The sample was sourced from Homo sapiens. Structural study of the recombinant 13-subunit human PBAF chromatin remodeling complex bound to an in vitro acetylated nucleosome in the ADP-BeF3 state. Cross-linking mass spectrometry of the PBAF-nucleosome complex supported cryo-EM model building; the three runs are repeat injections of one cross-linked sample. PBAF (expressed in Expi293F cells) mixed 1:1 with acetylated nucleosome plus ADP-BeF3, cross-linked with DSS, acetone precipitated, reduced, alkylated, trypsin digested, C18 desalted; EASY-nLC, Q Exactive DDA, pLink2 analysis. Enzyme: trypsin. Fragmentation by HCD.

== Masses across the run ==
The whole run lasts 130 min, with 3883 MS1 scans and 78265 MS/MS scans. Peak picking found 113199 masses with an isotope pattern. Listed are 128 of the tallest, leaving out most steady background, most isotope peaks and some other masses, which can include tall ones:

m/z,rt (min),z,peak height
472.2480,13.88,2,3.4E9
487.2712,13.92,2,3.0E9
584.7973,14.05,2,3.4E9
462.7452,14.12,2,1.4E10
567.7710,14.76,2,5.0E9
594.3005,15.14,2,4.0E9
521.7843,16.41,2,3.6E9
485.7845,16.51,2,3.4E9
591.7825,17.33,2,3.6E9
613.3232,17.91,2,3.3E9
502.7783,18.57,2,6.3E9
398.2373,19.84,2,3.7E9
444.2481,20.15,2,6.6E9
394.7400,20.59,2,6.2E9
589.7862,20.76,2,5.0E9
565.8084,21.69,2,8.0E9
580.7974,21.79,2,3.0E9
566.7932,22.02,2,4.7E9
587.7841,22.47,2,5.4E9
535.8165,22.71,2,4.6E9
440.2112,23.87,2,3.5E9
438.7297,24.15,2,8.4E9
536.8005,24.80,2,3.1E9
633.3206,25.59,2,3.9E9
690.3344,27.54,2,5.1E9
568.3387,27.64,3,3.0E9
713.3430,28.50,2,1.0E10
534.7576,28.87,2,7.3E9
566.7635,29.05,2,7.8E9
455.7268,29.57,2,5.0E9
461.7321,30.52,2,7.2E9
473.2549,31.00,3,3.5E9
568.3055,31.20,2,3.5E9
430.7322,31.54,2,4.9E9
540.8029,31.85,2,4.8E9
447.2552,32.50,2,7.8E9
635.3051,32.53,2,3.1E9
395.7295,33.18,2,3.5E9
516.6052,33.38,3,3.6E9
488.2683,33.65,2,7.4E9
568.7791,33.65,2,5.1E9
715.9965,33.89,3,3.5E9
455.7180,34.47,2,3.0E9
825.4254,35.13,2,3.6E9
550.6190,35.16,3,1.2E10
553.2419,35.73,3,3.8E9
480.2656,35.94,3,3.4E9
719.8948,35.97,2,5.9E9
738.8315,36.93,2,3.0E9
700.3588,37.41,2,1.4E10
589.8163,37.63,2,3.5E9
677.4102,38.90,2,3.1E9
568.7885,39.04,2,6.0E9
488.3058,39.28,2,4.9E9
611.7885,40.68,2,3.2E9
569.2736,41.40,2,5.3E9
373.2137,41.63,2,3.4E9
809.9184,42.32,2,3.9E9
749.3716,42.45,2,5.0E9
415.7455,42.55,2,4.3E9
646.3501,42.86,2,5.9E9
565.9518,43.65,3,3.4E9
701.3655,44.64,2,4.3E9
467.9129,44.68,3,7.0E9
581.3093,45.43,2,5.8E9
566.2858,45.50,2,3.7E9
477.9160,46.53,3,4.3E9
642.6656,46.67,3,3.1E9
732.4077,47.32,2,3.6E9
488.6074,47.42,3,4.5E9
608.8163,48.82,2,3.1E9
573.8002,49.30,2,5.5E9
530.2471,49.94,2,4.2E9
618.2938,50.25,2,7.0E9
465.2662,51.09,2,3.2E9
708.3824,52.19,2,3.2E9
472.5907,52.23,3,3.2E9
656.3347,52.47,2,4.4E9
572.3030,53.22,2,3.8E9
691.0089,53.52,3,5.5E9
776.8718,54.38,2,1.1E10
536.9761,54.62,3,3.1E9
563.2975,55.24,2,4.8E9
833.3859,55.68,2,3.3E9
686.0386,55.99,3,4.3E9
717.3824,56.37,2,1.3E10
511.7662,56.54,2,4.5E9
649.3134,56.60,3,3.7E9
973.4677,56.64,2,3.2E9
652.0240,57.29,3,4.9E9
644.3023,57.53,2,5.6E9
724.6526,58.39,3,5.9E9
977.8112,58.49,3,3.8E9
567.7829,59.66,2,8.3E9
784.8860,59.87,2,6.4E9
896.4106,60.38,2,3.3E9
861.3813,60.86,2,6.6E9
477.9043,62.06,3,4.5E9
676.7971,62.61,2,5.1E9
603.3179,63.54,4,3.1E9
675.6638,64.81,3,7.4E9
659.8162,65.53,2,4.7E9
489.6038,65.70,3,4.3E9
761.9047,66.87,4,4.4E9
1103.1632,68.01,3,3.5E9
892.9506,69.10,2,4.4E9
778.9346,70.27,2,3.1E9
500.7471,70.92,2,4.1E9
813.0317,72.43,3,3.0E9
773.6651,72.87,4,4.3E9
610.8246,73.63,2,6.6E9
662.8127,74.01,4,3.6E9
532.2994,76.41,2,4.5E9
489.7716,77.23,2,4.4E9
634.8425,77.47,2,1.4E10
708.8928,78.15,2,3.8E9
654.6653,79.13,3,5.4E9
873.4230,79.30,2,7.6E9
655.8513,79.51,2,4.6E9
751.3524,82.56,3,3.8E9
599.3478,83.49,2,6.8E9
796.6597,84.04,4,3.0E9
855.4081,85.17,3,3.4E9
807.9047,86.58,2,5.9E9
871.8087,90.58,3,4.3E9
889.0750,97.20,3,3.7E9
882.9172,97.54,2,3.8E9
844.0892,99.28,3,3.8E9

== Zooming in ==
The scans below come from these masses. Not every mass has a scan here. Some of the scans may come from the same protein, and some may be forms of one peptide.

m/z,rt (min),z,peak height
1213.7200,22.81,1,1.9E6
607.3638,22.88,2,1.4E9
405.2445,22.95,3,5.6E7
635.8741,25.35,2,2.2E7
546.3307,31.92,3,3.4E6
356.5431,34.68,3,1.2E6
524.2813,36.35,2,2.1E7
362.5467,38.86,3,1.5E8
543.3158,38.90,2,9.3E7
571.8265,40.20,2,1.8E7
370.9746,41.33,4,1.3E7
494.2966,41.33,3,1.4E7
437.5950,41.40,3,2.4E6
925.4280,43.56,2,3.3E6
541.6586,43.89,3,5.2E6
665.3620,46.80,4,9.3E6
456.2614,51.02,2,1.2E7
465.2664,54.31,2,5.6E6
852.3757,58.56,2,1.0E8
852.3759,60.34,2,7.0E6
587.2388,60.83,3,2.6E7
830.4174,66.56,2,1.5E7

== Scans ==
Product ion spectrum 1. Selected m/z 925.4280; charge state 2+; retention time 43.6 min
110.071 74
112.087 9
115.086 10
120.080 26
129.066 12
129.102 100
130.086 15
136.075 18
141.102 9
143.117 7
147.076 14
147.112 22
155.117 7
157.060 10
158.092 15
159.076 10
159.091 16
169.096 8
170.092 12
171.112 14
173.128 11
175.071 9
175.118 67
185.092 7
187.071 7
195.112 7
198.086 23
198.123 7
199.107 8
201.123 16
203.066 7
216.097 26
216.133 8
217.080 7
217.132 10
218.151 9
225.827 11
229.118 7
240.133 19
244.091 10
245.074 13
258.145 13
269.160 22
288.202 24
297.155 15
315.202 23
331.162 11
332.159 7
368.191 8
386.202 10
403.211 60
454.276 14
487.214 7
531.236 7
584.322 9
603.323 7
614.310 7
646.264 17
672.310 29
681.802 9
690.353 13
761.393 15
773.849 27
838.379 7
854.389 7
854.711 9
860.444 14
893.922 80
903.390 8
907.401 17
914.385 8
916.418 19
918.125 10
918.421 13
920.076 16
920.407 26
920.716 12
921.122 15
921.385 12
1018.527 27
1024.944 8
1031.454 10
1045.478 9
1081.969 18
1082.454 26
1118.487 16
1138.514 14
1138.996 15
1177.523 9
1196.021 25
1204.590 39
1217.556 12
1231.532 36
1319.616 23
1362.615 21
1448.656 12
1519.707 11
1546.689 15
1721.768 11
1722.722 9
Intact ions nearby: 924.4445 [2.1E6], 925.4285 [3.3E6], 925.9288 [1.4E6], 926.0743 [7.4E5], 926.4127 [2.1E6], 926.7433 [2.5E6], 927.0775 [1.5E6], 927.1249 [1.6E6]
Marked peaks: 112.087: R-NH3 immonium, 158.092: y1-NH3, 159.091: W immonium, 175.118: y1, 198.123: b2-H2O, 199.107: b2-NH3, 216.133: b2, 240.133: internal-GTV-H2O, 244.091: internal-GEG, 258.145: internal-GTV, 288.202: y2, 331.162: b3, 531.236: b5, 603.323: y4, 646.264: b6, 690.353: y5, 761.393: y6, 838.379: b16(2+), 916.418: precursor-H2O(2+), 1018.527: y9, 1204.590: y11, 1319.616: y12, 1448.656: y13, 1519.707: y14, 1721.768: y16
Assignment: KSDAEDGEGTVASWELR (0.99)
From: SWI/SNF-related matrix-associated actin-dependent regulator of chromatin subfamily D member 1 (SMARCD1, Q96GM5)

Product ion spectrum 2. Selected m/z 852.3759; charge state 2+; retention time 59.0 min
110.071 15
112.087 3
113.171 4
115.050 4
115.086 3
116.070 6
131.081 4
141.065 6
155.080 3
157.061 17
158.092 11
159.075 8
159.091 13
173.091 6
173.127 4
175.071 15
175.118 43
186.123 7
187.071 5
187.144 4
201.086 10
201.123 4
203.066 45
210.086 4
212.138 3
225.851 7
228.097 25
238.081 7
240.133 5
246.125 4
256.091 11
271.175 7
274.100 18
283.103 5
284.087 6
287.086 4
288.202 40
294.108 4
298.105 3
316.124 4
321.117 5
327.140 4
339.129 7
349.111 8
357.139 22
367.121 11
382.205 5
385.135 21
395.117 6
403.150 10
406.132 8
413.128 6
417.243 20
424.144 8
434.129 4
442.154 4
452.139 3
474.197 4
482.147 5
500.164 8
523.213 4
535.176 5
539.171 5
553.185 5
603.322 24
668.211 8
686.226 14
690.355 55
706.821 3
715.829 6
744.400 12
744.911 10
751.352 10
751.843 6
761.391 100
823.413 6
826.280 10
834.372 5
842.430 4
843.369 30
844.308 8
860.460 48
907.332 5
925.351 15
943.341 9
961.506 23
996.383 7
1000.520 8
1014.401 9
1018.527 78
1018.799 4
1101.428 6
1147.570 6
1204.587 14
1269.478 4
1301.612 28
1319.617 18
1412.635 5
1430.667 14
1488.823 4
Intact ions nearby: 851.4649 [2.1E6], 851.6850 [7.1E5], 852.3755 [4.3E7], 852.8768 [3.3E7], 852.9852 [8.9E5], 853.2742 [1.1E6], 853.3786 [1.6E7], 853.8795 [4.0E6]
Against scan 1, the neutral mass is about 146.10 Da lighter. Shared peaks include scan 1's y1, y2, y4, y5, y6, y9, y11 and y12. Shifted by that mass: that scan's b5 to 385.135 (b4 here), b6 to 500.164 (b5 here).
Marked peaks: 112.087: R-NH3 immonium, 131.081: internal-GT-CO, 141.065: internal-GT-H2O, 158.092: y1-NH3, 159.075: internal-GT, 159.091: W immonium, 173.127: internal-TV-CO, 175.071: a2, 175.118: y1, 187.071: internal-DA, 201.123: internal-TV, 203.066: b2, 256.091: b3-H2O, 271.175: y2-NH3, 274.100: b3, 284.087: internal-E[Dehydrated]DG, 288.202: y2, 298.105: internal-DAE[Dehydrated], 357.139: a4, 367.121: b4-H2O, 385.135: b4, 413.128: internal-DAE[Dehydrated]D, 417.243: y3, 474.197: internal-ASWE, 482.147: b5-H2O, 500.164: b5, 539.171: b6-H2O, 603.322: y4, 668.211: b7-H2O, 686.226: b7, 690.355: y5, 706.821: y13-H2O(2+), 715.829: y13(2+), 751.352: y14(2+), 761.391: y6, 826.280: b9-H2O, 843.369: precursor-H2O(2+), 860.460: y7, 925.351: b10-H2O, 961.506: y8, 996.383: b11-H2O, 1000.520: y9-H2O, 1014.401: b11, 1018.527: y9, 1101.428: b12, 1147.570: y10, 1204.587: y11, 1301.612: y12-H2O, 1319.617: y12, 1412.635: y13-H2O
Assignment: SDAE[Dehydrated]DGEGTVASWELR (0.70); SDAED[Dehydrated]GEGTVASWELR (0.20)
The site of the modification is ambiguous.
From: SWI/SNF-related matrix-associated actin-dependent regulator of chromatin subfamily D member 1 (SMARCD1, Q96GM5)

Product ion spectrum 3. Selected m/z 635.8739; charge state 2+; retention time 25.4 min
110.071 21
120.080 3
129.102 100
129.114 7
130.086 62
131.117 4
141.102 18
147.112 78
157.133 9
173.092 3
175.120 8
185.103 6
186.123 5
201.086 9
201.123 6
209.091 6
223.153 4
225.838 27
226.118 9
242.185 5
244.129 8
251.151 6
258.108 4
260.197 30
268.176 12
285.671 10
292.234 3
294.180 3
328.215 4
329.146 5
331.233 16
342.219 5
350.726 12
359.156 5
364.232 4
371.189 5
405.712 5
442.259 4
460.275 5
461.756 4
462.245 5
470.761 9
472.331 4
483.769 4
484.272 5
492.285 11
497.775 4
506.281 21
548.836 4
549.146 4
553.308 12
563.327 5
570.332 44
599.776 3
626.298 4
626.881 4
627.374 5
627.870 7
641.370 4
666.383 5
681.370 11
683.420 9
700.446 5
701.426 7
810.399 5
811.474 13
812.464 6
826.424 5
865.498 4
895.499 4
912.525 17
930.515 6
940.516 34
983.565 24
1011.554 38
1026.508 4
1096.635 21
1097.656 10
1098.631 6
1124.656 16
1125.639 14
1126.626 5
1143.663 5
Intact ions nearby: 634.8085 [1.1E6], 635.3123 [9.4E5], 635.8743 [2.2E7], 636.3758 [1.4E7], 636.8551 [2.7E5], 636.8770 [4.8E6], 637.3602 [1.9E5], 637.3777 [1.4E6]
Marked peaks: 129.102: y1-H2O, 129.114: R immonium, 130.086: y1-NH3, 147.112: y1, 173.092: internal-EA-CO, 186.123: b1, 201.086: internal-EA, 242.185: y2-H2O, 258.108: internal-QE, 260.197: y2, 329.146: internal-QEA, 331.233: y3, 342.219: b2, 371.189: internal-IQE, 442.259: y4-H2O, 460.275: y4, 461.756: b7-H2O(2+), 462.245: b7-NH3(2+), 470.761: b7(2+), 497.775: b8-NH3(2+), 506.281: b8(2+), 553.308: b4-NH3, 570.332: b4, 666.383: b5-NH3, 683.420: b5, 701.426: y6, 811.474: b6, 912.525: a7, 940.516: b7, 983.565: a8, 1011.554: b8
Assignment: [Carbamidomethyl]-KRLDIQEALK (0.50); K[Carbamidomethyl]RLDIQEALK (0.35)
The site of the modification is ambiguous.
From: SWI/SNF-related matrix-associated actin-dependent regulator of chromatin subfamily D member 1 (SMARCD1, Q96GM5)

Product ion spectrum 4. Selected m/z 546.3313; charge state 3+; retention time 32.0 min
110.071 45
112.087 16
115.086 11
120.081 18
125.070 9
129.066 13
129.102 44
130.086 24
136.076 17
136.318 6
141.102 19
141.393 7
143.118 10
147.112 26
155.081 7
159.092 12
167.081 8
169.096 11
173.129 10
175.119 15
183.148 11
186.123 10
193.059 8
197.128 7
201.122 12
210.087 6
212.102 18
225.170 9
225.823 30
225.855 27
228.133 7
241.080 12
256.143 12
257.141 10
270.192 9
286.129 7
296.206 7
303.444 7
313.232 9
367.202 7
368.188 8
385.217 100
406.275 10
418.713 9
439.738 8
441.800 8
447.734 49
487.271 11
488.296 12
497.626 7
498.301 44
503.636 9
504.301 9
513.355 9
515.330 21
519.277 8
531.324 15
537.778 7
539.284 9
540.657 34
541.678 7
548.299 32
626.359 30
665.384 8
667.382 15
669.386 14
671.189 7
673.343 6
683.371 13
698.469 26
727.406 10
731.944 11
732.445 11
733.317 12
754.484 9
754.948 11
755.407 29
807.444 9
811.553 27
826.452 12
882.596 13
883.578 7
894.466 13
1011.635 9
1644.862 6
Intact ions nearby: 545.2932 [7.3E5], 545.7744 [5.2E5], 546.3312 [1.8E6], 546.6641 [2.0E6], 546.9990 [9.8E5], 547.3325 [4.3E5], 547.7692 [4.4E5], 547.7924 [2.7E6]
Marked peaks: 112.087: R-NH3 immonium, 129.102: y1-H2O, 130.086: y1-NH3, 147.112: y1, 270.192: b2, 367.202: b3-H2O, 368.188: b3-NH3, 385.217: b3, 406.275: y6(2+), 441.800: y7(2+), 498.301: b4, 513.355: y4, 540.657: precursor-NH3(3+), 626.359: b5, 698.469: y5, 731.944: y12-H2O(2+), 732.445: y12-NH3(2+), 755.407: b6, 811.553: y6, 826.452: b7, 882.596: y7, 1011.635: y8
Assignment: RLDIQEALK[Carbamidomethyl]RPIK (0.90)
From: SWI/SNF-related matrix-associated actin-dependent regulator of chromatin subfamily D member 1 (SMARCD1, Q96GM5)

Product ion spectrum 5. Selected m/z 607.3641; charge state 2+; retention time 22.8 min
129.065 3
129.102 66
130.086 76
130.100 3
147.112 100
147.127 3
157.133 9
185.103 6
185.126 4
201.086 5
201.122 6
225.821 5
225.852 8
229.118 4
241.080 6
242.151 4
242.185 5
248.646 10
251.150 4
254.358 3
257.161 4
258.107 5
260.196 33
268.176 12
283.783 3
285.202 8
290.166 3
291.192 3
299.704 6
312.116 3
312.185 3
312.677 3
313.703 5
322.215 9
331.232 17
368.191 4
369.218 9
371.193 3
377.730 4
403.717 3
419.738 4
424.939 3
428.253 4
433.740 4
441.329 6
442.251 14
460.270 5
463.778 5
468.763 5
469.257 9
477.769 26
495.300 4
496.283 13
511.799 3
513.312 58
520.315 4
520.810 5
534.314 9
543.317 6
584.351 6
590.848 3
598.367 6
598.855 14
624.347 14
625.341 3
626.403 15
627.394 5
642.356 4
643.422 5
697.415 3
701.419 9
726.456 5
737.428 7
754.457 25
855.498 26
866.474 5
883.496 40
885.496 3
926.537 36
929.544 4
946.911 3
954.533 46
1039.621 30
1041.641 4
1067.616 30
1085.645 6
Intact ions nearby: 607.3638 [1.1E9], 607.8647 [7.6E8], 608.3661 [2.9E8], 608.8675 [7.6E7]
Marked peaks: 129.102: y1-H2O, 130.086: y1-NH3, 147.112: y1, 157.133: internal-AL-CO, 185.126: internal-AL, 201.086: internal-EA, 201.122: internal-LD-CO, 229.118: internal-LD, 242.151: internal-IQ, 242.185: y2-H2O, 258.107: internal-QE, 260.196: y2, 268.176: b2-NH3, 285.202: b2, 313.703: b5(2+), 331.232: y3, 369.218: b6-NH3(2+), 371.193: internal-IQE, 377.730: b6(2+), 433.740: b7-NH3(2+), 442.251: b7(2+), 460.270: y4, 468.763: b8-H2O(2+), 469.257: b8-NH3(2+), 477.769: b8(2+), 495.300: b4-H2O, 496.283: b4-NH3, 513.312: b4, 534.314: b9(2+), 543.317: y9(2+), 598.367: precursor-H2O(2+), 598.855: precursor-NH3(2+), 626.403: b5, 701.419: y6, 726.456: a6, 737.428: b6-NH3, 754.457: b6, 855.498: a7, 866.474: b7-NH3, 883.496: b7, 926.537: a8, 954.533: b8, 1039.621: a9, 1067.616: b9
Assignment: KRLDIQEALK (0.99)
From: SWI/SNF-related matrix-associated actin-dependent regulator of chromatin subfamily D member 1 (SMARCD1, Q96GM5)

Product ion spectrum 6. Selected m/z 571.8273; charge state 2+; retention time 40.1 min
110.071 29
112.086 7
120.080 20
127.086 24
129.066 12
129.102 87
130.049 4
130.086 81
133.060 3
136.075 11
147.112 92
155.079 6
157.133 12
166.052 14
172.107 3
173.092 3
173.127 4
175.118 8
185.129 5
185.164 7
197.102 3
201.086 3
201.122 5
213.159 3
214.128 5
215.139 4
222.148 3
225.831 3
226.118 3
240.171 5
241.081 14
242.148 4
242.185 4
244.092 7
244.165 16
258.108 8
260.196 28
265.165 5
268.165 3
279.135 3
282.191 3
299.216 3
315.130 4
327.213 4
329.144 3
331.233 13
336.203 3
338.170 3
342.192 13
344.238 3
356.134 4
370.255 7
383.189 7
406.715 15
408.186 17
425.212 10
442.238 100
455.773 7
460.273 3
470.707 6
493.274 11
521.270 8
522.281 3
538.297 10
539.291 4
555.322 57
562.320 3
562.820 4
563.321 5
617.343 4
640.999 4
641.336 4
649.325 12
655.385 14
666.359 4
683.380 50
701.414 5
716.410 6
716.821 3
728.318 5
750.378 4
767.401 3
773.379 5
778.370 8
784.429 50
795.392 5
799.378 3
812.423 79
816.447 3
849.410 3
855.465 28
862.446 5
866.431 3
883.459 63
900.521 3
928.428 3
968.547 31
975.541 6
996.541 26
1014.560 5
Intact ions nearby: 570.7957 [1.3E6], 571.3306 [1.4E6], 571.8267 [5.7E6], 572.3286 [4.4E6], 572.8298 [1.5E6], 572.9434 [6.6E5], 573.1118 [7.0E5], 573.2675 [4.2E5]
Compared with scan 5, the neutral mass is about 71.07 Da lighter. Recurring here: that scan's y1, y2, y3, y4 and y6. Shifted by that mass, divided by the ion's charge: that scan's b2 to 214.128 (b1 here), b4 to 442.238 (b3 here), b5 to 555.322 (b4 here), b6 to 683.380 (b5 here), b6(2+) to 342.192 (b5(2+) here).
Marked peaks: 112.086: R-NH3 immonium, 129.102: y1-H2O, 130.086: y1-NH3, 147.112: y1, 157.133: internal-AL-CO, 173.092: internal-EA-CO, 185.129: internal-AL, 201.086: internal-EA, 214.128: b1, 242.148: internal-IQ, 242.185: y2-H2O, 258.108: internal-QE, 260.196: y2, 299.216: a2, 327.213: b2, 329.144: internal-QEA, 331.233: y3, 342.192: b5(2+), 406.715: b6(2+), 425.212: b3-NH3, 442.238: b3, 460.273: y4, 538.297: b4-NH3, 555.322: b4, 562.820: precursor-H2O(2+), 655.385: a5, 666.359: b5-NH3, 683.380: b5, 701.414: y6, 784.429: a6, 795.392: b6-NH3, 812.423: b6, 816.447: y7, 855.465: a7, 866.431: b7-NH3, 883.459: b7, 968.547: a8, 996.541: b8
Assignment: [Carbamidomethyl]-RLDIQEALK (0.90)
From: SWI/SNF-related matrix-associated actin-dependent regulator of chromatin subfamily D member 1 (SMARCD1, Q96GM5)

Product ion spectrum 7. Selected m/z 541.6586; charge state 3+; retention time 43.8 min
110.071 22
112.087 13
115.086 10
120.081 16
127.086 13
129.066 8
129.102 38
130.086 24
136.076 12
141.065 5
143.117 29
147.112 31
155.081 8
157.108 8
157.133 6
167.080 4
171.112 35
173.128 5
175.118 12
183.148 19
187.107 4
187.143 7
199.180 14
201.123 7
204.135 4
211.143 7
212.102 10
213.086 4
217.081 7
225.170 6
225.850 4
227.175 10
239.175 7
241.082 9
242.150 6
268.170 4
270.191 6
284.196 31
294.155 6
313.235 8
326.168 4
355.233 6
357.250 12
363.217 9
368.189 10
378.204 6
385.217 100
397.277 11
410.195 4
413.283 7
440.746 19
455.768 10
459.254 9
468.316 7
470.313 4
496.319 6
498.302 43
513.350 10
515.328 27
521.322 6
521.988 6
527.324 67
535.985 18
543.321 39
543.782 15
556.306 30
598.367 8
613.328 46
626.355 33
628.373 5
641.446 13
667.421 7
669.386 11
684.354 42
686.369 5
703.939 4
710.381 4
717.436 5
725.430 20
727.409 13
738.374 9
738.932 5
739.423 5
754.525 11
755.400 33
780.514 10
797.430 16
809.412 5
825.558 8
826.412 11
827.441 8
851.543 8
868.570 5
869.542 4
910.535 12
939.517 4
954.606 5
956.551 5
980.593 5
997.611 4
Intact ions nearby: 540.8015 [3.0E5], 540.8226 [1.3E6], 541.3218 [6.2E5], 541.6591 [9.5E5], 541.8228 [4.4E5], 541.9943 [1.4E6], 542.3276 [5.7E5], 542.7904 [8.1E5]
Against scan 4, the neutral mass is about 14.02 Da lighter. The peaks in common include that scan's b2, b3, b4, b5, b6, y1 and y4. Shifted by that mass: scan 4's y7 to 868.570, y8 to 997.611.
Marked peaks: 112.087: R-NH3 immonium, 127.086: b2-NH3(2+), 129.102: y1-H2O, 130.086: y1-NH3, 147.112: y1, 270.191: b2, 357.250: y3, 368.189: b3-NH3, 378.204: b6(2+), 385.217: b3, 496.319: y4-NH3, 498.302: b4, 513.350: y4, 535.985: precursor-NH3(3+), 598.367: a5, 626.355: b5, 667.421: y5-NH3, 727.409: a6, 738.374: b6-NH3, 738.932: b12(2+), 755.400: b6, 809.412: b7-NH3, 851.543: y7-NH3, 868.570: y7, 939.517: b8, 980.593: y8-NH3, 997.611: y8
Assignment: RLDIQEALK[Carbamyl]RPIK (0.90)
From: SWI/SNF-related matrix-associated actin-dependent regulator of chromatin subfamily D member 1 (SMARCD1, Q96GM5)

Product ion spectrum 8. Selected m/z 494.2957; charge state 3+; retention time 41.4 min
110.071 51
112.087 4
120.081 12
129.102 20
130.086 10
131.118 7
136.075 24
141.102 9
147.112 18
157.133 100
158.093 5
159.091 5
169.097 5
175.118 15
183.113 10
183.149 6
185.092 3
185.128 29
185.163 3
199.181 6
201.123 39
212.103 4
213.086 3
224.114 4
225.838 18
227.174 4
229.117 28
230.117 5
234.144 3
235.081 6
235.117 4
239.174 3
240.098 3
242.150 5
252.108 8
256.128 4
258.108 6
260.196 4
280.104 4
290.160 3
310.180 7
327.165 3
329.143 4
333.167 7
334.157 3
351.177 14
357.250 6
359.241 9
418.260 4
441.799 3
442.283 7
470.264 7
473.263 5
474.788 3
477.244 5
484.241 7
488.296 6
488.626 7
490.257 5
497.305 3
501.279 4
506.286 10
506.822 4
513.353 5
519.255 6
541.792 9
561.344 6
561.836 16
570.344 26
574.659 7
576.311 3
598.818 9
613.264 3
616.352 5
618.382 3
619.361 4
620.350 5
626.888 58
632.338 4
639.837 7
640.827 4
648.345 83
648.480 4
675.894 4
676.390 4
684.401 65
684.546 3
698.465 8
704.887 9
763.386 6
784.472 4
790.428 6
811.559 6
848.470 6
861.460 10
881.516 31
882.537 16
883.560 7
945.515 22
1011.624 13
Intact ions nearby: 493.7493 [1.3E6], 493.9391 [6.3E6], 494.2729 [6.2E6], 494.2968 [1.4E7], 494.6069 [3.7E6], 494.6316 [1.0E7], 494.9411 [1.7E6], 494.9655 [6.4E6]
Relative to scan 4, this peptide measures about 156.11 Da lighter. Recurring here: that scan's y1, y4, y5, y6, y7(2+) and y8. Moved by the same mass: scan 4's b3 to 229.117 (b2 here), b5 to 470.264 (b4 here).
Marked peaks: 112.087: R-NH3 immonium, 129.102: y1-H2O, 130.086: y1-NH3, 147.112: y1, 201.123: a2, 229.117: b2, 260.196: y2, 329.143: internal-QEA, 357.250: y3, 418.260: y10(3+), 441.799: y7(2+), 470.264: b4, 488.296: precursor-H2O(3+), 488.626: precursor-NH3(3+), 497.305: y8-H2O(2+), 513.353: y4, 561.344: y9-H2O(2+), 561.836: y9-NH3(2+), 570.344: y9(2+), 618.382: y10-NH3(2+), 626.888: y10(2+), 675.894: y11-NH3(2+), 676.390: y11-NH3(2+) 13C, 684.401: y11(2+), 698.465: y5, 811.559: y6, 1011.624: y8
Assignment: LDIQEALK[Carbamidomethyl]RPIK (0.90)
From: SWI/SNF-related matrix-associated actin-dependent regulator of chromatin subfamily D member 1 (SMARCD1, Q96GM5)

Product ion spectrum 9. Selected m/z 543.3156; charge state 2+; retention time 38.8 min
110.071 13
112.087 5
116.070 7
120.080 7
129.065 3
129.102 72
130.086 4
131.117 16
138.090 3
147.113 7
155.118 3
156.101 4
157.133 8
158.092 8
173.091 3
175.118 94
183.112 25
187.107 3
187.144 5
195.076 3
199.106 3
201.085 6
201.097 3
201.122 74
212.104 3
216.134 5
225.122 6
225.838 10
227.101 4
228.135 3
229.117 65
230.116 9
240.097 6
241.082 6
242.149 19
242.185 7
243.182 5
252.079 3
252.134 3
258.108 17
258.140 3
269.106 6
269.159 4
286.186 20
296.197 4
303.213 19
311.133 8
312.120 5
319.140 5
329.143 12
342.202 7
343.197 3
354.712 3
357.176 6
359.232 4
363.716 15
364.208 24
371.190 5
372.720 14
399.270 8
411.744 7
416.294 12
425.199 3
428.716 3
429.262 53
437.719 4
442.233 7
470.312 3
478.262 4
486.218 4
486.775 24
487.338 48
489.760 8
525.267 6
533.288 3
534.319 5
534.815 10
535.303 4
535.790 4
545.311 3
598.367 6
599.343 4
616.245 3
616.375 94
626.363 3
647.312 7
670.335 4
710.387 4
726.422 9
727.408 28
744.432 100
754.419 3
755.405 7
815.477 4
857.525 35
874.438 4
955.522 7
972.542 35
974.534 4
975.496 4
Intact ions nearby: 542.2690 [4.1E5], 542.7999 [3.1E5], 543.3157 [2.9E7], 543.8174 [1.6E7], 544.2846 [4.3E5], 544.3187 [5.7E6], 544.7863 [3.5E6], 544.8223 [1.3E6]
Against scan 8, the neutral mass is about 395.25 Da lighter. The peaks in common include that scan's b2. Shifted by that mass, divided by the ion's charge: that scan's y5 to 303.213 (y2 here), y8 to 616.375 (y5 here), y9(2+) to 372.720 (y6(2+) here), y10(2+) to 429.262 (y7(2+) here), y11(2+) to 486.775 (y8(2+) here).
Marked peaks: 112.087: R-NH3 immonium, 158.092: y1-NH3, 173.091: internal-EA-CO, 175.118: y1, 201.085: internal-EA, 201.122: a2, 229.117: b2, 240.097: internal-QE-H2O, 242.149: internal-IQ, 242.185: internal-LK, 258.108: internal-QE, 286.186: y2-NH3, 303.213: y2, 311.133: internal-QEA-H2O, 329.143: internal-QEA, 342.202: b3, 357.176: internal-DIQ, 363.716: y6-H2O(2+), 364.208: y6-NH3(2+), 371.190: internal-IQE, 372.720: y6(2+), 399.270: y3-NH3, 416.294: y3, 429.262: y7(2+), 478.262: y8-NH3(2+), 486.218: internal-DIQE, 486.775: y8(2+), 487.338: y4, 598.367: y5-H2O, 599.343: y5-NH3, 616.375: y5, 670.335: b6, 726.422: y6-H2O, 727.408: y6-NH3, 744.432: y6, 857.525: y7, 955.522: y8-NH3, 972.542: y8
Assignment: LDIQEALKR (0.99)
From: SWI/SNF-related matrix-associated actin-dependent regulator of chromatin subfamily D member 1 (SMARCD1, Q96GM5)

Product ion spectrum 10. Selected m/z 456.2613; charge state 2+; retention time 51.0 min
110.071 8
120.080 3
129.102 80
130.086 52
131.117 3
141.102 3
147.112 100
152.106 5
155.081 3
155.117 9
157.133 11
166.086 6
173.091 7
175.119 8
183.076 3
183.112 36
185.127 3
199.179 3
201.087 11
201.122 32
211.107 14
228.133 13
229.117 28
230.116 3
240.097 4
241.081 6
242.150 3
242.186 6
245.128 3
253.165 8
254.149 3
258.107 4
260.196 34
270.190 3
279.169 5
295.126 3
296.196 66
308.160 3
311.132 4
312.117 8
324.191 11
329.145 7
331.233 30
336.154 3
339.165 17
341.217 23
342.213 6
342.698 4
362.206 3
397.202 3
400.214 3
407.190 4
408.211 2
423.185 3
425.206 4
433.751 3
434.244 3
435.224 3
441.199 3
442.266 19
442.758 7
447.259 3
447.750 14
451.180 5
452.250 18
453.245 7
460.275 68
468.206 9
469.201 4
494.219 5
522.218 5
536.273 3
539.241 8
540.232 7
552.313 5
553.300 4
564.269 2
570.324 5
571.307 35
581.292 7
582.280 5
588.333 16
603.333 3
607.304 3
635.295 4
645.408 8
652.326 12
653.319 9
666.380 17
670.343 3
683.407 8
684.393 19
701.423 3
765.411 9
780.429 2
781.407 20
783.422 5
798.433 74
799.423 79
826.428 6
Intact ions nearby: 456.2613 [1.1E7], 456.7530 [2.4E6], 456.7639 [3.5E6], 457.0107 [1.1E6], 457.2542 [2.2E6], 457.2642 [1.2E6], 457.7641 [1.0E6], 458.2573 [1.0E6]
Compared with scan 6, the neutral mass is about 231.13 Da lighter. Shared peaks include that scan's y1, y2, y3, y4 and y6. Moved by the same mass: scan 6's b3 to 211.107 (b2 here), b4 to 324.191 (b3 here), b5 to 452.250 (b4 here), b6 to 581.292 (b5 here), b7 to 652.326 (b6 here).
Marked peaks: 129.102: y1-H2O, 130.086: y1-NH3, 147.112: y1, 157.133: internal-AL-CO, 173.091: internal-EA-CO, 183.076: internal-EA-H2O, 183.112: a2, 185.127: internal-AL, 201.087: internal-EA, 211.107: b2, 240.097: internal-QE-H2O, 242.150: internal-IQ, 242.186: y2-H2O, 258.107: internal-QE, 260.196: y2, 296.196: a3, 311.132: internal-QEA-H2O, 324.191: b3, 329.145: internal-QEA, 331.233: y3, 339.165: internal-D[Dehydrated]IQ, 342.698: y6-NH3(2+), 435.224: b4-NH3, 442.266: y4-H2O, 447.259: precursor-H2O(2+), 447.750: precursor-NH3(2+), 452.250: b4, 460.275: y4, 468.206: internal-D[Dehydrated]IQE, 553.300: a5, 564.269: b5-NH3, 570.324: y5-H2O, 571.307: y5-NH3, 581.292: b5, 588.333: y5, 635.295: b6-NH3, 652.326: b6, 683.407: y6-H2O, 684.393: y6-NH3, 701.423: y6, 765.411: b7, 780.429: y7-H2O, 781.407: y7-NH3, 798.433: y7
Assignment: LD[Dehydrated]IQEALK (0.85)
From: SWI/SNF-related matrix-associated actin-dependent regulator of chromatin subfamily D member 1 (SMARCD1, Q96GM5)

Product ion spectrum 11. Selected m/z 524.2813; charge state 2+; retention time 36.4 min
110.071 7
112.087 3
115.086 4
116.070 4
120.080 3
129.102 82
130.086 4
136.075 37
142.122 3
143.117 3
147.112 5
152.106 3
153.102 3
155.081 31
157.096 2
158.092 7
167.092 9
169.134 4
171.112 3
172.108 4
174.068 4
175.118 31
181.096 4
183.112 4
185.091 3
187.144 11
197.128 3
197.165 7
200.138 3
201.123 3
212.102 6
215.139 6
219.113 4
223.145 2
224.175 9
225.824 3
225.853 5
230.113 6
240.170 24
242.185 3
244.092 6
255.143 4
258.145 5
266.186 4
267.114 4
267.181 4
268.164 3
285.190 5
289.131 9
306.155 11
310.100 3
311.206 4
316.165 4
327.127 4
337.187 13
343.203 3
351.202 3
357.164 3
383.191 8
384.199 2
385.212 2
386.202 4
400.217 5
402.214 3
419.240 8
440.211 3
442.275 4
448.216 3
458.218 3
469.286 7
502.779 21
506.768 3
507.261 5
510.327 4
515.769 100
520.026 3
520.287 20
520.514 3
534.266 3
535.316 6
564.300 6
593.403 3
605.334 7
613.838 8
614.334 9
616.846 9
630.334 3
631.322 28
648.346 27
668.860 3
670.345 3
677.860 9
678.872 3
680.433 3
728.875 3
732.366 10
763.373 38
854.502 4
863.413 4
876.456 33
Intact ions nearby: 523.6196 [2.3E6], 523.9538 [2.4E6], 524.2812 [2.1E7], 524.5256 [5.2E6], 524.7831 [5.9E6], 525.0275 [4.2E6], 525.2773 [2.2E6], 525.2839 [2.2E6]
Marked peaks: 112.087: R-NH3 immonium, 158.092: y1-NH3, 172.108: b1, 175.118: y1, 267.181: b2-H2O, 268.164: b2-NH3, 285.190: b2, 289.131: y2-NH3, 306.155: y2, 316.165: y5-NH3(2+), 383.191: b3-NH3, 400.217: b3, 402.214: y3-NH3, 419.240: y3, 515.769: precursor-NH3(2+), 520.287: y4, 630.334: y5-H2O, 631.322: y5-NH3, 648.346: y5, 763.373: y6, 876.456: y7
Assignment: [Carbamyl]-KLDQTIMR (0.85)
From: SWI/SNF-related matrix-associated actin-dependent regulator of chromatin subfamily D member 1 (SMARCD1, Q96GM5) (or a close relative)

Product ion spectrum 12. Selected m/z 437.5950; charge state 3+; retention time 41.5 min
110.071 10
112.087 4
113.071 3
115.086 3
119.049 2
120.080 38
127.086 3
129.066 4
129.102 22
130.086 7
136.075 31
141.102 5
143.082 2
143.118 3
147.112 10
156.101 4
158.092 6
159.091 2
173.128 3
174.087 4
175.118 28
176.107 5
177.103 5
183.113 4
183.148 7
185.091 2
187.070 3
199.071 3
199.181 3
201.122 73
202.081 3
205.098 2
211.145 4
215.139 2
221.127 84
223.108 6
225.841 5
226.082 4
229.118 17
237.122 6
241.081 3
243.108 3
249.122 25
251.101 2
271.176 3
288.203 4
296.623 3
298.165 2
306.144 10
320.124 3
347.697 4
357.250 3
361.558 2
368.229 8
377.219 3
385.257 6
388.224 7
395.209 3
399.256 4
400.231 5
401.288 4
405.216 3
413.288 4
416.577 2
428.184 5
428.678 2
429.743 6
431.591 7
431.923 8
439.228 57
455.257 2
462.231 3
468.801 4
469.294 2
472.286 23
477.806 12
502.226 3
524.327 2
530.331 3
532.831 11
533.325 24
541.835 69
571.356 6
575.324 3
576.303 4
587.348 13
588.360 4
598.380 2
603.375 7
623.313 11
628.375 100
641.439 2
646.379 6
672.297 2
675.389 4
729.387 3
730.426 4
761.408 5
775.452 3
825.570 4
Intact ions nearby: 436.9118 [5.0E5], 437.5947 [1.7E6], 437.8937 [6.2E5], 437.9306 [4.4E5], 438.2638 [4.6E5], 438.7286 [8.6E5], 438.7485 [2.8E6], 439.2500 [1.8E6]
Compared with scan 8, this peptide measures about 170.10 Da lighter. Shared peaks include scan 8's y1 and y3. Moved by the same mass, divided by the ion's charge: that scan's y10(2+) to 541.835 (y9(2+) here), y10(3+) to 361.558 (y9(3+) here).
Marked peaks: 112.087: R-NH3 immonium, 129.102: y1-H2O, 130.086: y1-NH3, 147.112: y1, 201.122: a2, 229.118: b2, 357.250: y3, 361.558: y9(3+), 399.256: y10(3+), 413.288: y7(2+), 431.591: precursor-H2O(3+), 431.923: precursor-NH3(3+), 468.801: y8-H2O(2+), 469.294: y8-NH3(2+), 477.806: y8(2+), 532.831: y9-H2O(2+), 533.325: y9-NH3(2+), 541.835: y9(2+), 598.380: y10(2+), 641.439: y5, 825.570: y7
Assignment: DIQEALKRPIK (0.99)
From: SWI/SNF-related matrix-associated actin-dependent regulator of chromatin subfamily D member 1 (SMARCD1, Q96GM5)

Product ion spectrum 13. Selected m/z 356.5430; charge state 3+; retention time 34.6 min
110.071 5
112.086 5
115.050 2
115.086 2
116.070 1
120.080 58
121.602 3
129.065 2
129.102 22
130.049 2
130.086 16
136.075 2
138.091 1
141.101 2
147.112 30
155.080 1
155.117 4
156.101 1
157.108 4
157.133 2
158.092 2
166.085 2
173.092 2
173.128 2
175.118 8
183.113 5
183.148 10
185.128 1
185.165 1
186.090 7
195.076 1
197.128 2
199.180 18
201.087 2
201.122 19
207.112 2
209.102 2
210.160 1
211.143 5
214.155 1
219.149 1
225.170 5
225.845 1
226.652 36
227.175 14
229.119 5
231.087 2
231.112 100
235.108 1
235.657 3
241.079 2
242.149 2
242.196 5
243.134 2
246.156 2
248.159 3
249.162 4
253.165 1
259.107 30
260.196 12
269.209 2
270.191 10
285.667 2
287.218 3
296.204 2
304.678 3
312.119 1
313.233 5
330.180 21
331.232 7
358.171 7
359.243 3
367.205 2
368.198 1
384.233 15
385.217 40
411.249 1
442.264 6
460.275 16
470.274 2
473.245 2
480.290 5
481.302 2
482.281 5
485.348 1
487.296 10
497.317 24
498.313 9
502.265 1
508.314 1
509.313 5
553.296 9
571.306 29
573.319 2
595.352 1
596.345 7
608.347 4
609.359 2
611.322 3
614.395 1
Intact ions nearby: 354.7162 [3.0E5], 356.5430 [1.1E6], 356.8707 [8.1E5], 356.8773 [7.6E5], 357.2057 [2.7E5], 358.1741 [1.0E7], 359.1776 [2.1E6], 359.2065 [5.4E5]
Marked peaks: 112.086: R-NH3 immonium, 129.102: y1-H2O, 130.086: y1-NH3, 147.112: y1, 242.196: a2, 253.165: b2-NH3, 260.196: y2, 270.191: b2, 285.667: y5-H2O(2+), 304.678: b5(2+), 331.232: y3, 367.205: b3, 442.264: y4-H2O, 460.275: y4, 480.290: b4, 571.306: y5-NH3, 608.347: b5
Assignment: RLD[Dehydrated]IQEALK (0.40)
From: SWI/SNF-related matrix-associated actin-dependent regulator of chromatin subfamily D member 1 (SMARCD1, Q96GM5), if the peptide is right

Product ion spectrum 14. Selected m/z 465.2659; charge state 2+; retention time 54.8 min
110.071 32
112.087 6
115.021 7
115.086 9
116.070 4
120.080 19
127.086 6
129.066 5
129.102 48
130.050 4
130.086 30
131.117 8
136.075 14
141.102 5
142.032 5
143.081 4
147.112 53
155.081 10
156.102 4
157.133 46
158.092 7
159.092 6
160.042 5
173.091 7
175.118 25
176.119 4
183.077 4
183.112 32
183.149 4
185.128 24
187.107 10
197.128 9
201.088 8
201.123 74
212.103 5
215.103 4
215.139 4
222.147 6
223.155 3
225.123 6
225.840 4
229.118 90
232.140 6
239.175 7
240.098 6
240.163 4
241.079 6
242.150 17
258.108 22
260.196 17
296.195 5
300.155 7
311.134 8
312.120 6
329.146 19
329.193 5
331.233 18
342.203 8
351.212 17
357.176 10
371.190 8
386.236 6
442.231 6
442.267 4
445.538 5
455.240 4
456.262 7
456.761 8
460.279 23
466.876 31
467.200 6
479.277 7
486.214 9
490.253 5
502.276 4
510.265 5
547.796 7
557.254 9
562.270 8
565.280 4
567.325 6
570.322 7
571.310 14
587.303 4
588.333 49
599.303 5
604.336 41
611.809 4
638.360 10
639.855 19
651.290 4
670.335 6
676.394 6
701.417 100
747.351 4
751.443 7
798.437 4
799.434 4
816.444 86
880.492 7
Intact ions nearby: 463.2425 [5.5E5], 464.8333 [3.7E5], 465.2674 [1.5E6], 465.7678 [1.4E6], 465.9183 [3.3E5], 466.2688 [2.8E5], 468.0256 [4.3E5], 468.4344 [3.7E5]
Compared with scan 10, this peptide measures about 18.01 Da heavier. Shared peaks include that scan's y1, y2, y3, y4, y5 and y6. Shifted by that mass: scan 10's b2 to 229.118, b3 to 342.203, b5 to 599.303, b6 to 670.335, y7 to 816.444.
Marked peaks: 129.102: y1-H2O, 130.086: y1-NH3, 147.112: y1, 157.133: internal-AL-CO, 173.091: internal-EA-CO, 183.077: internal-EA-H2O, 185.128: internal-AL, 201.088: internal-EA, 201.123: a2, 229.118: b2, 240.098: internal-QE-H2O, 242.150: internal-IQ, 258.108: internal-QE, 260.196: y2, 311.134: internal-QEA-H2O, 329.146: internal-QEA, 331.233: y3, 342.203: b3, 351.212: y6(2+), 357.176: internal-DIQ, 371.190: internal-IQE, 442.231: internal-IQEA, 442.267: y4-H2O, 456.262: precursor-H2O(2+), 460.279: y4, 486.214: internal-DIQE, 570.322: y5-H2O, 571.310: y5-NH3, 588.333: y5, 599.303: b5, 670.335: b6, 701.417: y6, 798.437: y7-H2O, 816.444: y7
Assignment: LDIQEALK (0.99)
From: SWI/SNF-related matrix-associated actin-dependent regulator of chromatin subfamily D member 1 (SMARCD1, Q96GM5)

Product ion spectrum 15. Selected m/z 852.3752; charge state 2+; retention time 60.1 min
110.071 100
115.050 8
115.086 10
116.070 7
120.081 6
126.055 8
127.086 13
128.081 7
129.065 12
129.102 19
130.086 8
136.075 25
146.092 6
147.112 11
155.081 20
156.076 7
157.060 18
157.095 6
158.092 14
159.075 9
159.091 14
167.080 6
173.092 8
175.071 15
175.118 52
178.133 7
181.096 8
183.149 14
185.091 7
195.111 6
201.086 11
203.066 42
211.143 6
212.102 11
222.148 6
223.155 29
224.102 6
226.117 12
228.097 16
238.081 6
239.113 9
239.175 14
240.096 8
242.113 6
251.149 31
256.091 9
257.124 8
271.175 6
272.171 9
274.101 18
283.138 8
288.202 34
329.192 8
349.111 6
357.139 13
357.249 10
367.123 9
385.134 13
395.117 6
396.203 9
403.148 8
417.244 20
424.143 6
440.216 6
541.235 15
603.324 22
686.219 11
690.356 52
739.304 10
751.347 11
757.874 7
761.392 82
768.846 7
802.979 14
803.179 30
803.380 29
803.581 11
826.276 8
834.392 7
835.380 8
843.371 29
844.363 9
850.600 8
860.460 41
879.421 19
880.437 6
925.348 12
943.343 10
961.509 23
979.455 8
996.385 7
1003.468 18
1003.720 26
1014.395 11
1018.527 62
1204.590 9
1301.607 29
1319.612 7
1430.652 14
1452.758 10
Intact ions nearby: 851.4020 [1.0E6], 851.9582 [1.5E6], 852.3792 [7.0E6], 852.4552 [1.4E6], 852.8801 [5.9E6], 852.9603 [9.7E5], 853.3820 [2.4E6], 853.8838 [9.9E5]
Against scan 1, this peptide measures about 146.11 Da lighter. The peaks in common include that scan's y1, y2, y4, y5, y6, y9 and y11.
Marked peaks: 158.092: y1-NH3, 159.075: internal-GT, 159.091: W immonium, 173.092: internal-AE-CO, 175.071: a2, 175.118: y1, 201.086: internal-AE, 203.066: b2, 256.091: b3-H2O, 271.175: y2-NH3, 274.101: b3, 288.202: y2, 385.134: b4-H2O, 403.148: b4, 417.244: y3, 603.324: y4, 686.219: b7, 690.356: y5, 751.347: y14(2+), 761.392: y6, 826.276: b9-H2O, 843.371: precursor-H2O(2+), 860.460: y7, 925.348: b10-H2O, 961.509: y8, 996.385: b11-H2O, 1014.395: b11, 1018.527: y9, 1204.590: y11, 1301.607: y12, 1430.652: y13
Assignment: SDAED[Dehydrated]GEGTVASWELR (0.60); SDAE[Dehydrated]DGEGTVASWELR (0.30)
The site of the modification is ambiguous.
From: SWI/SNF-related matrix-associated actin-dependent regulator of chromatin subfamily D member 1 (SMARCD1, Q96GM5)

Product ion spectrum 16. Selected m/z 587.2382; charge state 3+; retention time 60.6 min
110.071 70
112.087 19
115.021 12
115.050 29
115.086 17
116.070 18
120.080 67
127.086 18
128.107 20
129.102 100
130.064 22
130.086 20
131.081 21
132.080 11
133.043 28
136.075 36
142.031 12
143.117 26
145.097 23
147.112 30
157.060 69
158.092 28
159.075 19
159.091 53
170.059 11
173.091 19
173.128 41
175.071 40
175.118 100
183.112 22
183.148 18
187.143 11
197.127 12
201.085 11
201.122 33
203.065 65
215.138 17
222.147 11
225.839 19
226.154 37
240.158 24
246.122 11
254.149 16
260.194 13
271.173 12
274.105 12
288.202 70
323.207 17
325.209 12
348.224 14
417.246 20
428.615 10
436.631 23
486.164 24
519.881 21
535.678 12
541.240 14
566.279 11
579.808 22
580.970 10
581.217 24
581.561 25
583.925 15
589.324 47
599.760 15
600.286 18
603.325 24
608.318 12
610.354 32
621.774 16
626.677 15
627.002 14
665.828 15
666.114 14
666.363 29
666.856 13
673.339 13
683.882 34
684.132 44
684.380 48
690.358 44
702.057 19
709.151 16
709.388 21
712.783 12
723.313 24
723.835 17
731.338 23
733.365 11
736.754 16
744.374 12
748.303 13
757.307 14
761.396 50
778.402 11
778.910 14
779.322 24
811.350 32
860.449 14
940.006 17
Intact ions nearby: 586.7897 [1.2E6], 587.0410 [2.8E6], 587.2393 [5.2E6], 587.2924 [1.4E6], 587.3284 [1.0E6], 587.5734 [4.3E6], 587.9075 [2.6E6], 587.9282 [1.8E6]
Against scan 1, the neutral mass is about 90.15 Da lighter. The peaks in common include that scan's y1, y2, y4, y5 and y6.
Marked peaks: 112.087: R-NH3 immonium, 158.092: y1-NH3, 159.091: W immonium, 175.071: a2, 175.118: y1, 203.065: b2, 271.173: y2-NH3, 274.105: b3, 288.202: y2, 417.246: y3, 581.561: precursor-NH3(3+), 603.325: y4, 621.774: y11(2+), 673.339: y5-NH3, 690.358: y5, 744.374: y6-NH3, 761.396: y6, 779.322: y14(2+), 860.449: y7
Assignment: SDAEDGEGTVASWELR with a calcium ion in place of two protons (+37.947 Da); the site is not settled (0.90)
From: SWI/SNF-related matrix-associated actin-dependent regulator of chromatin subfamily D member 1 (SMARCD1, Q96GM5)

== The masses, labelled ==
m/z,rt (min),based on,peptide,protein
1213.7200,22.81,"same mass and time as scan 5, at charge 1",KRLDIQEALK,SMARCD1
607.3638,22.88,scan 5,KRLDIQEALK,SMARCD1
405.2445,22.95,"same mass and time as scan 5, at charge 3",KRLDIQEALK,SMARCD1
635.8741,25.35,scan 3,[Carbamidomethyl]-KRLDIQEALK (site uncertain),SMARCD1
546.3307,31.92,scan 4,RLDIQEALK[Carbamidomethyl]RPIK,SMARCD1
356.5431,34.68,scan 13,RLD[Dehydrated]IQEALK (only a guess),"SMARCD1, if the peptide is right"
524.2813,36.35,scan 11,[Carbamyl]-KLDQTIMR,SMARCD1 (or a close relative)
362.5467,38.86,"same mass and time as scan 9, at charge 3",LDIQEALKR,SMARCD1
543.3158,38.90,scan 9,LDIQEALKR,SMARCD1
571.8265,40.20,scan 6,[Carbamidomethyl]-RLDIQEALK,SMARCD1
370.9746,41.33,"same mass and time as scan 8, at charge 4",LDIQEALK[Carbamidomethyl]RPIK,SMARCD1
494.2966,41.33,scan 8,LDIQEALK[Carbamidomethyl]RPIK,SMARCD1
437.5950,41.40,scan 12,DIQEALKRPIK,SMARCD1
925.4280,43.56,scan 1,KSDAEDGEGTVASWELR,SMARCD1
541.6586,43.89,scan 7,RLDIQEALK[Carbamyl]RPIK,SMARCD1
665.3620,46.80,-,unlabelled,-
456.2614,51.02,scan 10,LD[Dehydrated]IQEALK,SMARCD1
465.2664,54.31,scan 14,LDIQEALK,SMARCD1
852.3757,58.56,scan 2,SDAE[Dehydrated]DGEGTVASWELR (site uncertain),SMARCD1
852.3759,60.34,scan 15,SDAED[Dehydrated]GEGTVASWELR (site uncertain),SMARCD1
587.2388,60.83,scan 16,"SDAEDGEGTVASWELR plus a calcium ion in place of two protons (+37.947 Da), site not determined",SMARCD1
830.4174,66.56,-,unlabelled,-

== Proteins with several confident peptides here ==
- Scans 1, 2, 3, 4, 5, 6, 7, 8, 9, 10, 11, 12, 14, 15 and 16: 10 peptides of SWI/SNF-related matrix-associated actin-dependent regulator of chromatin subfamily D member 1 (SMARCD1, Q96GM5). These scans cover residues 156-177 and 194-210 of its 515 residues. 1 of the peptides could also come from a close relative. Scan 13 may belong here too.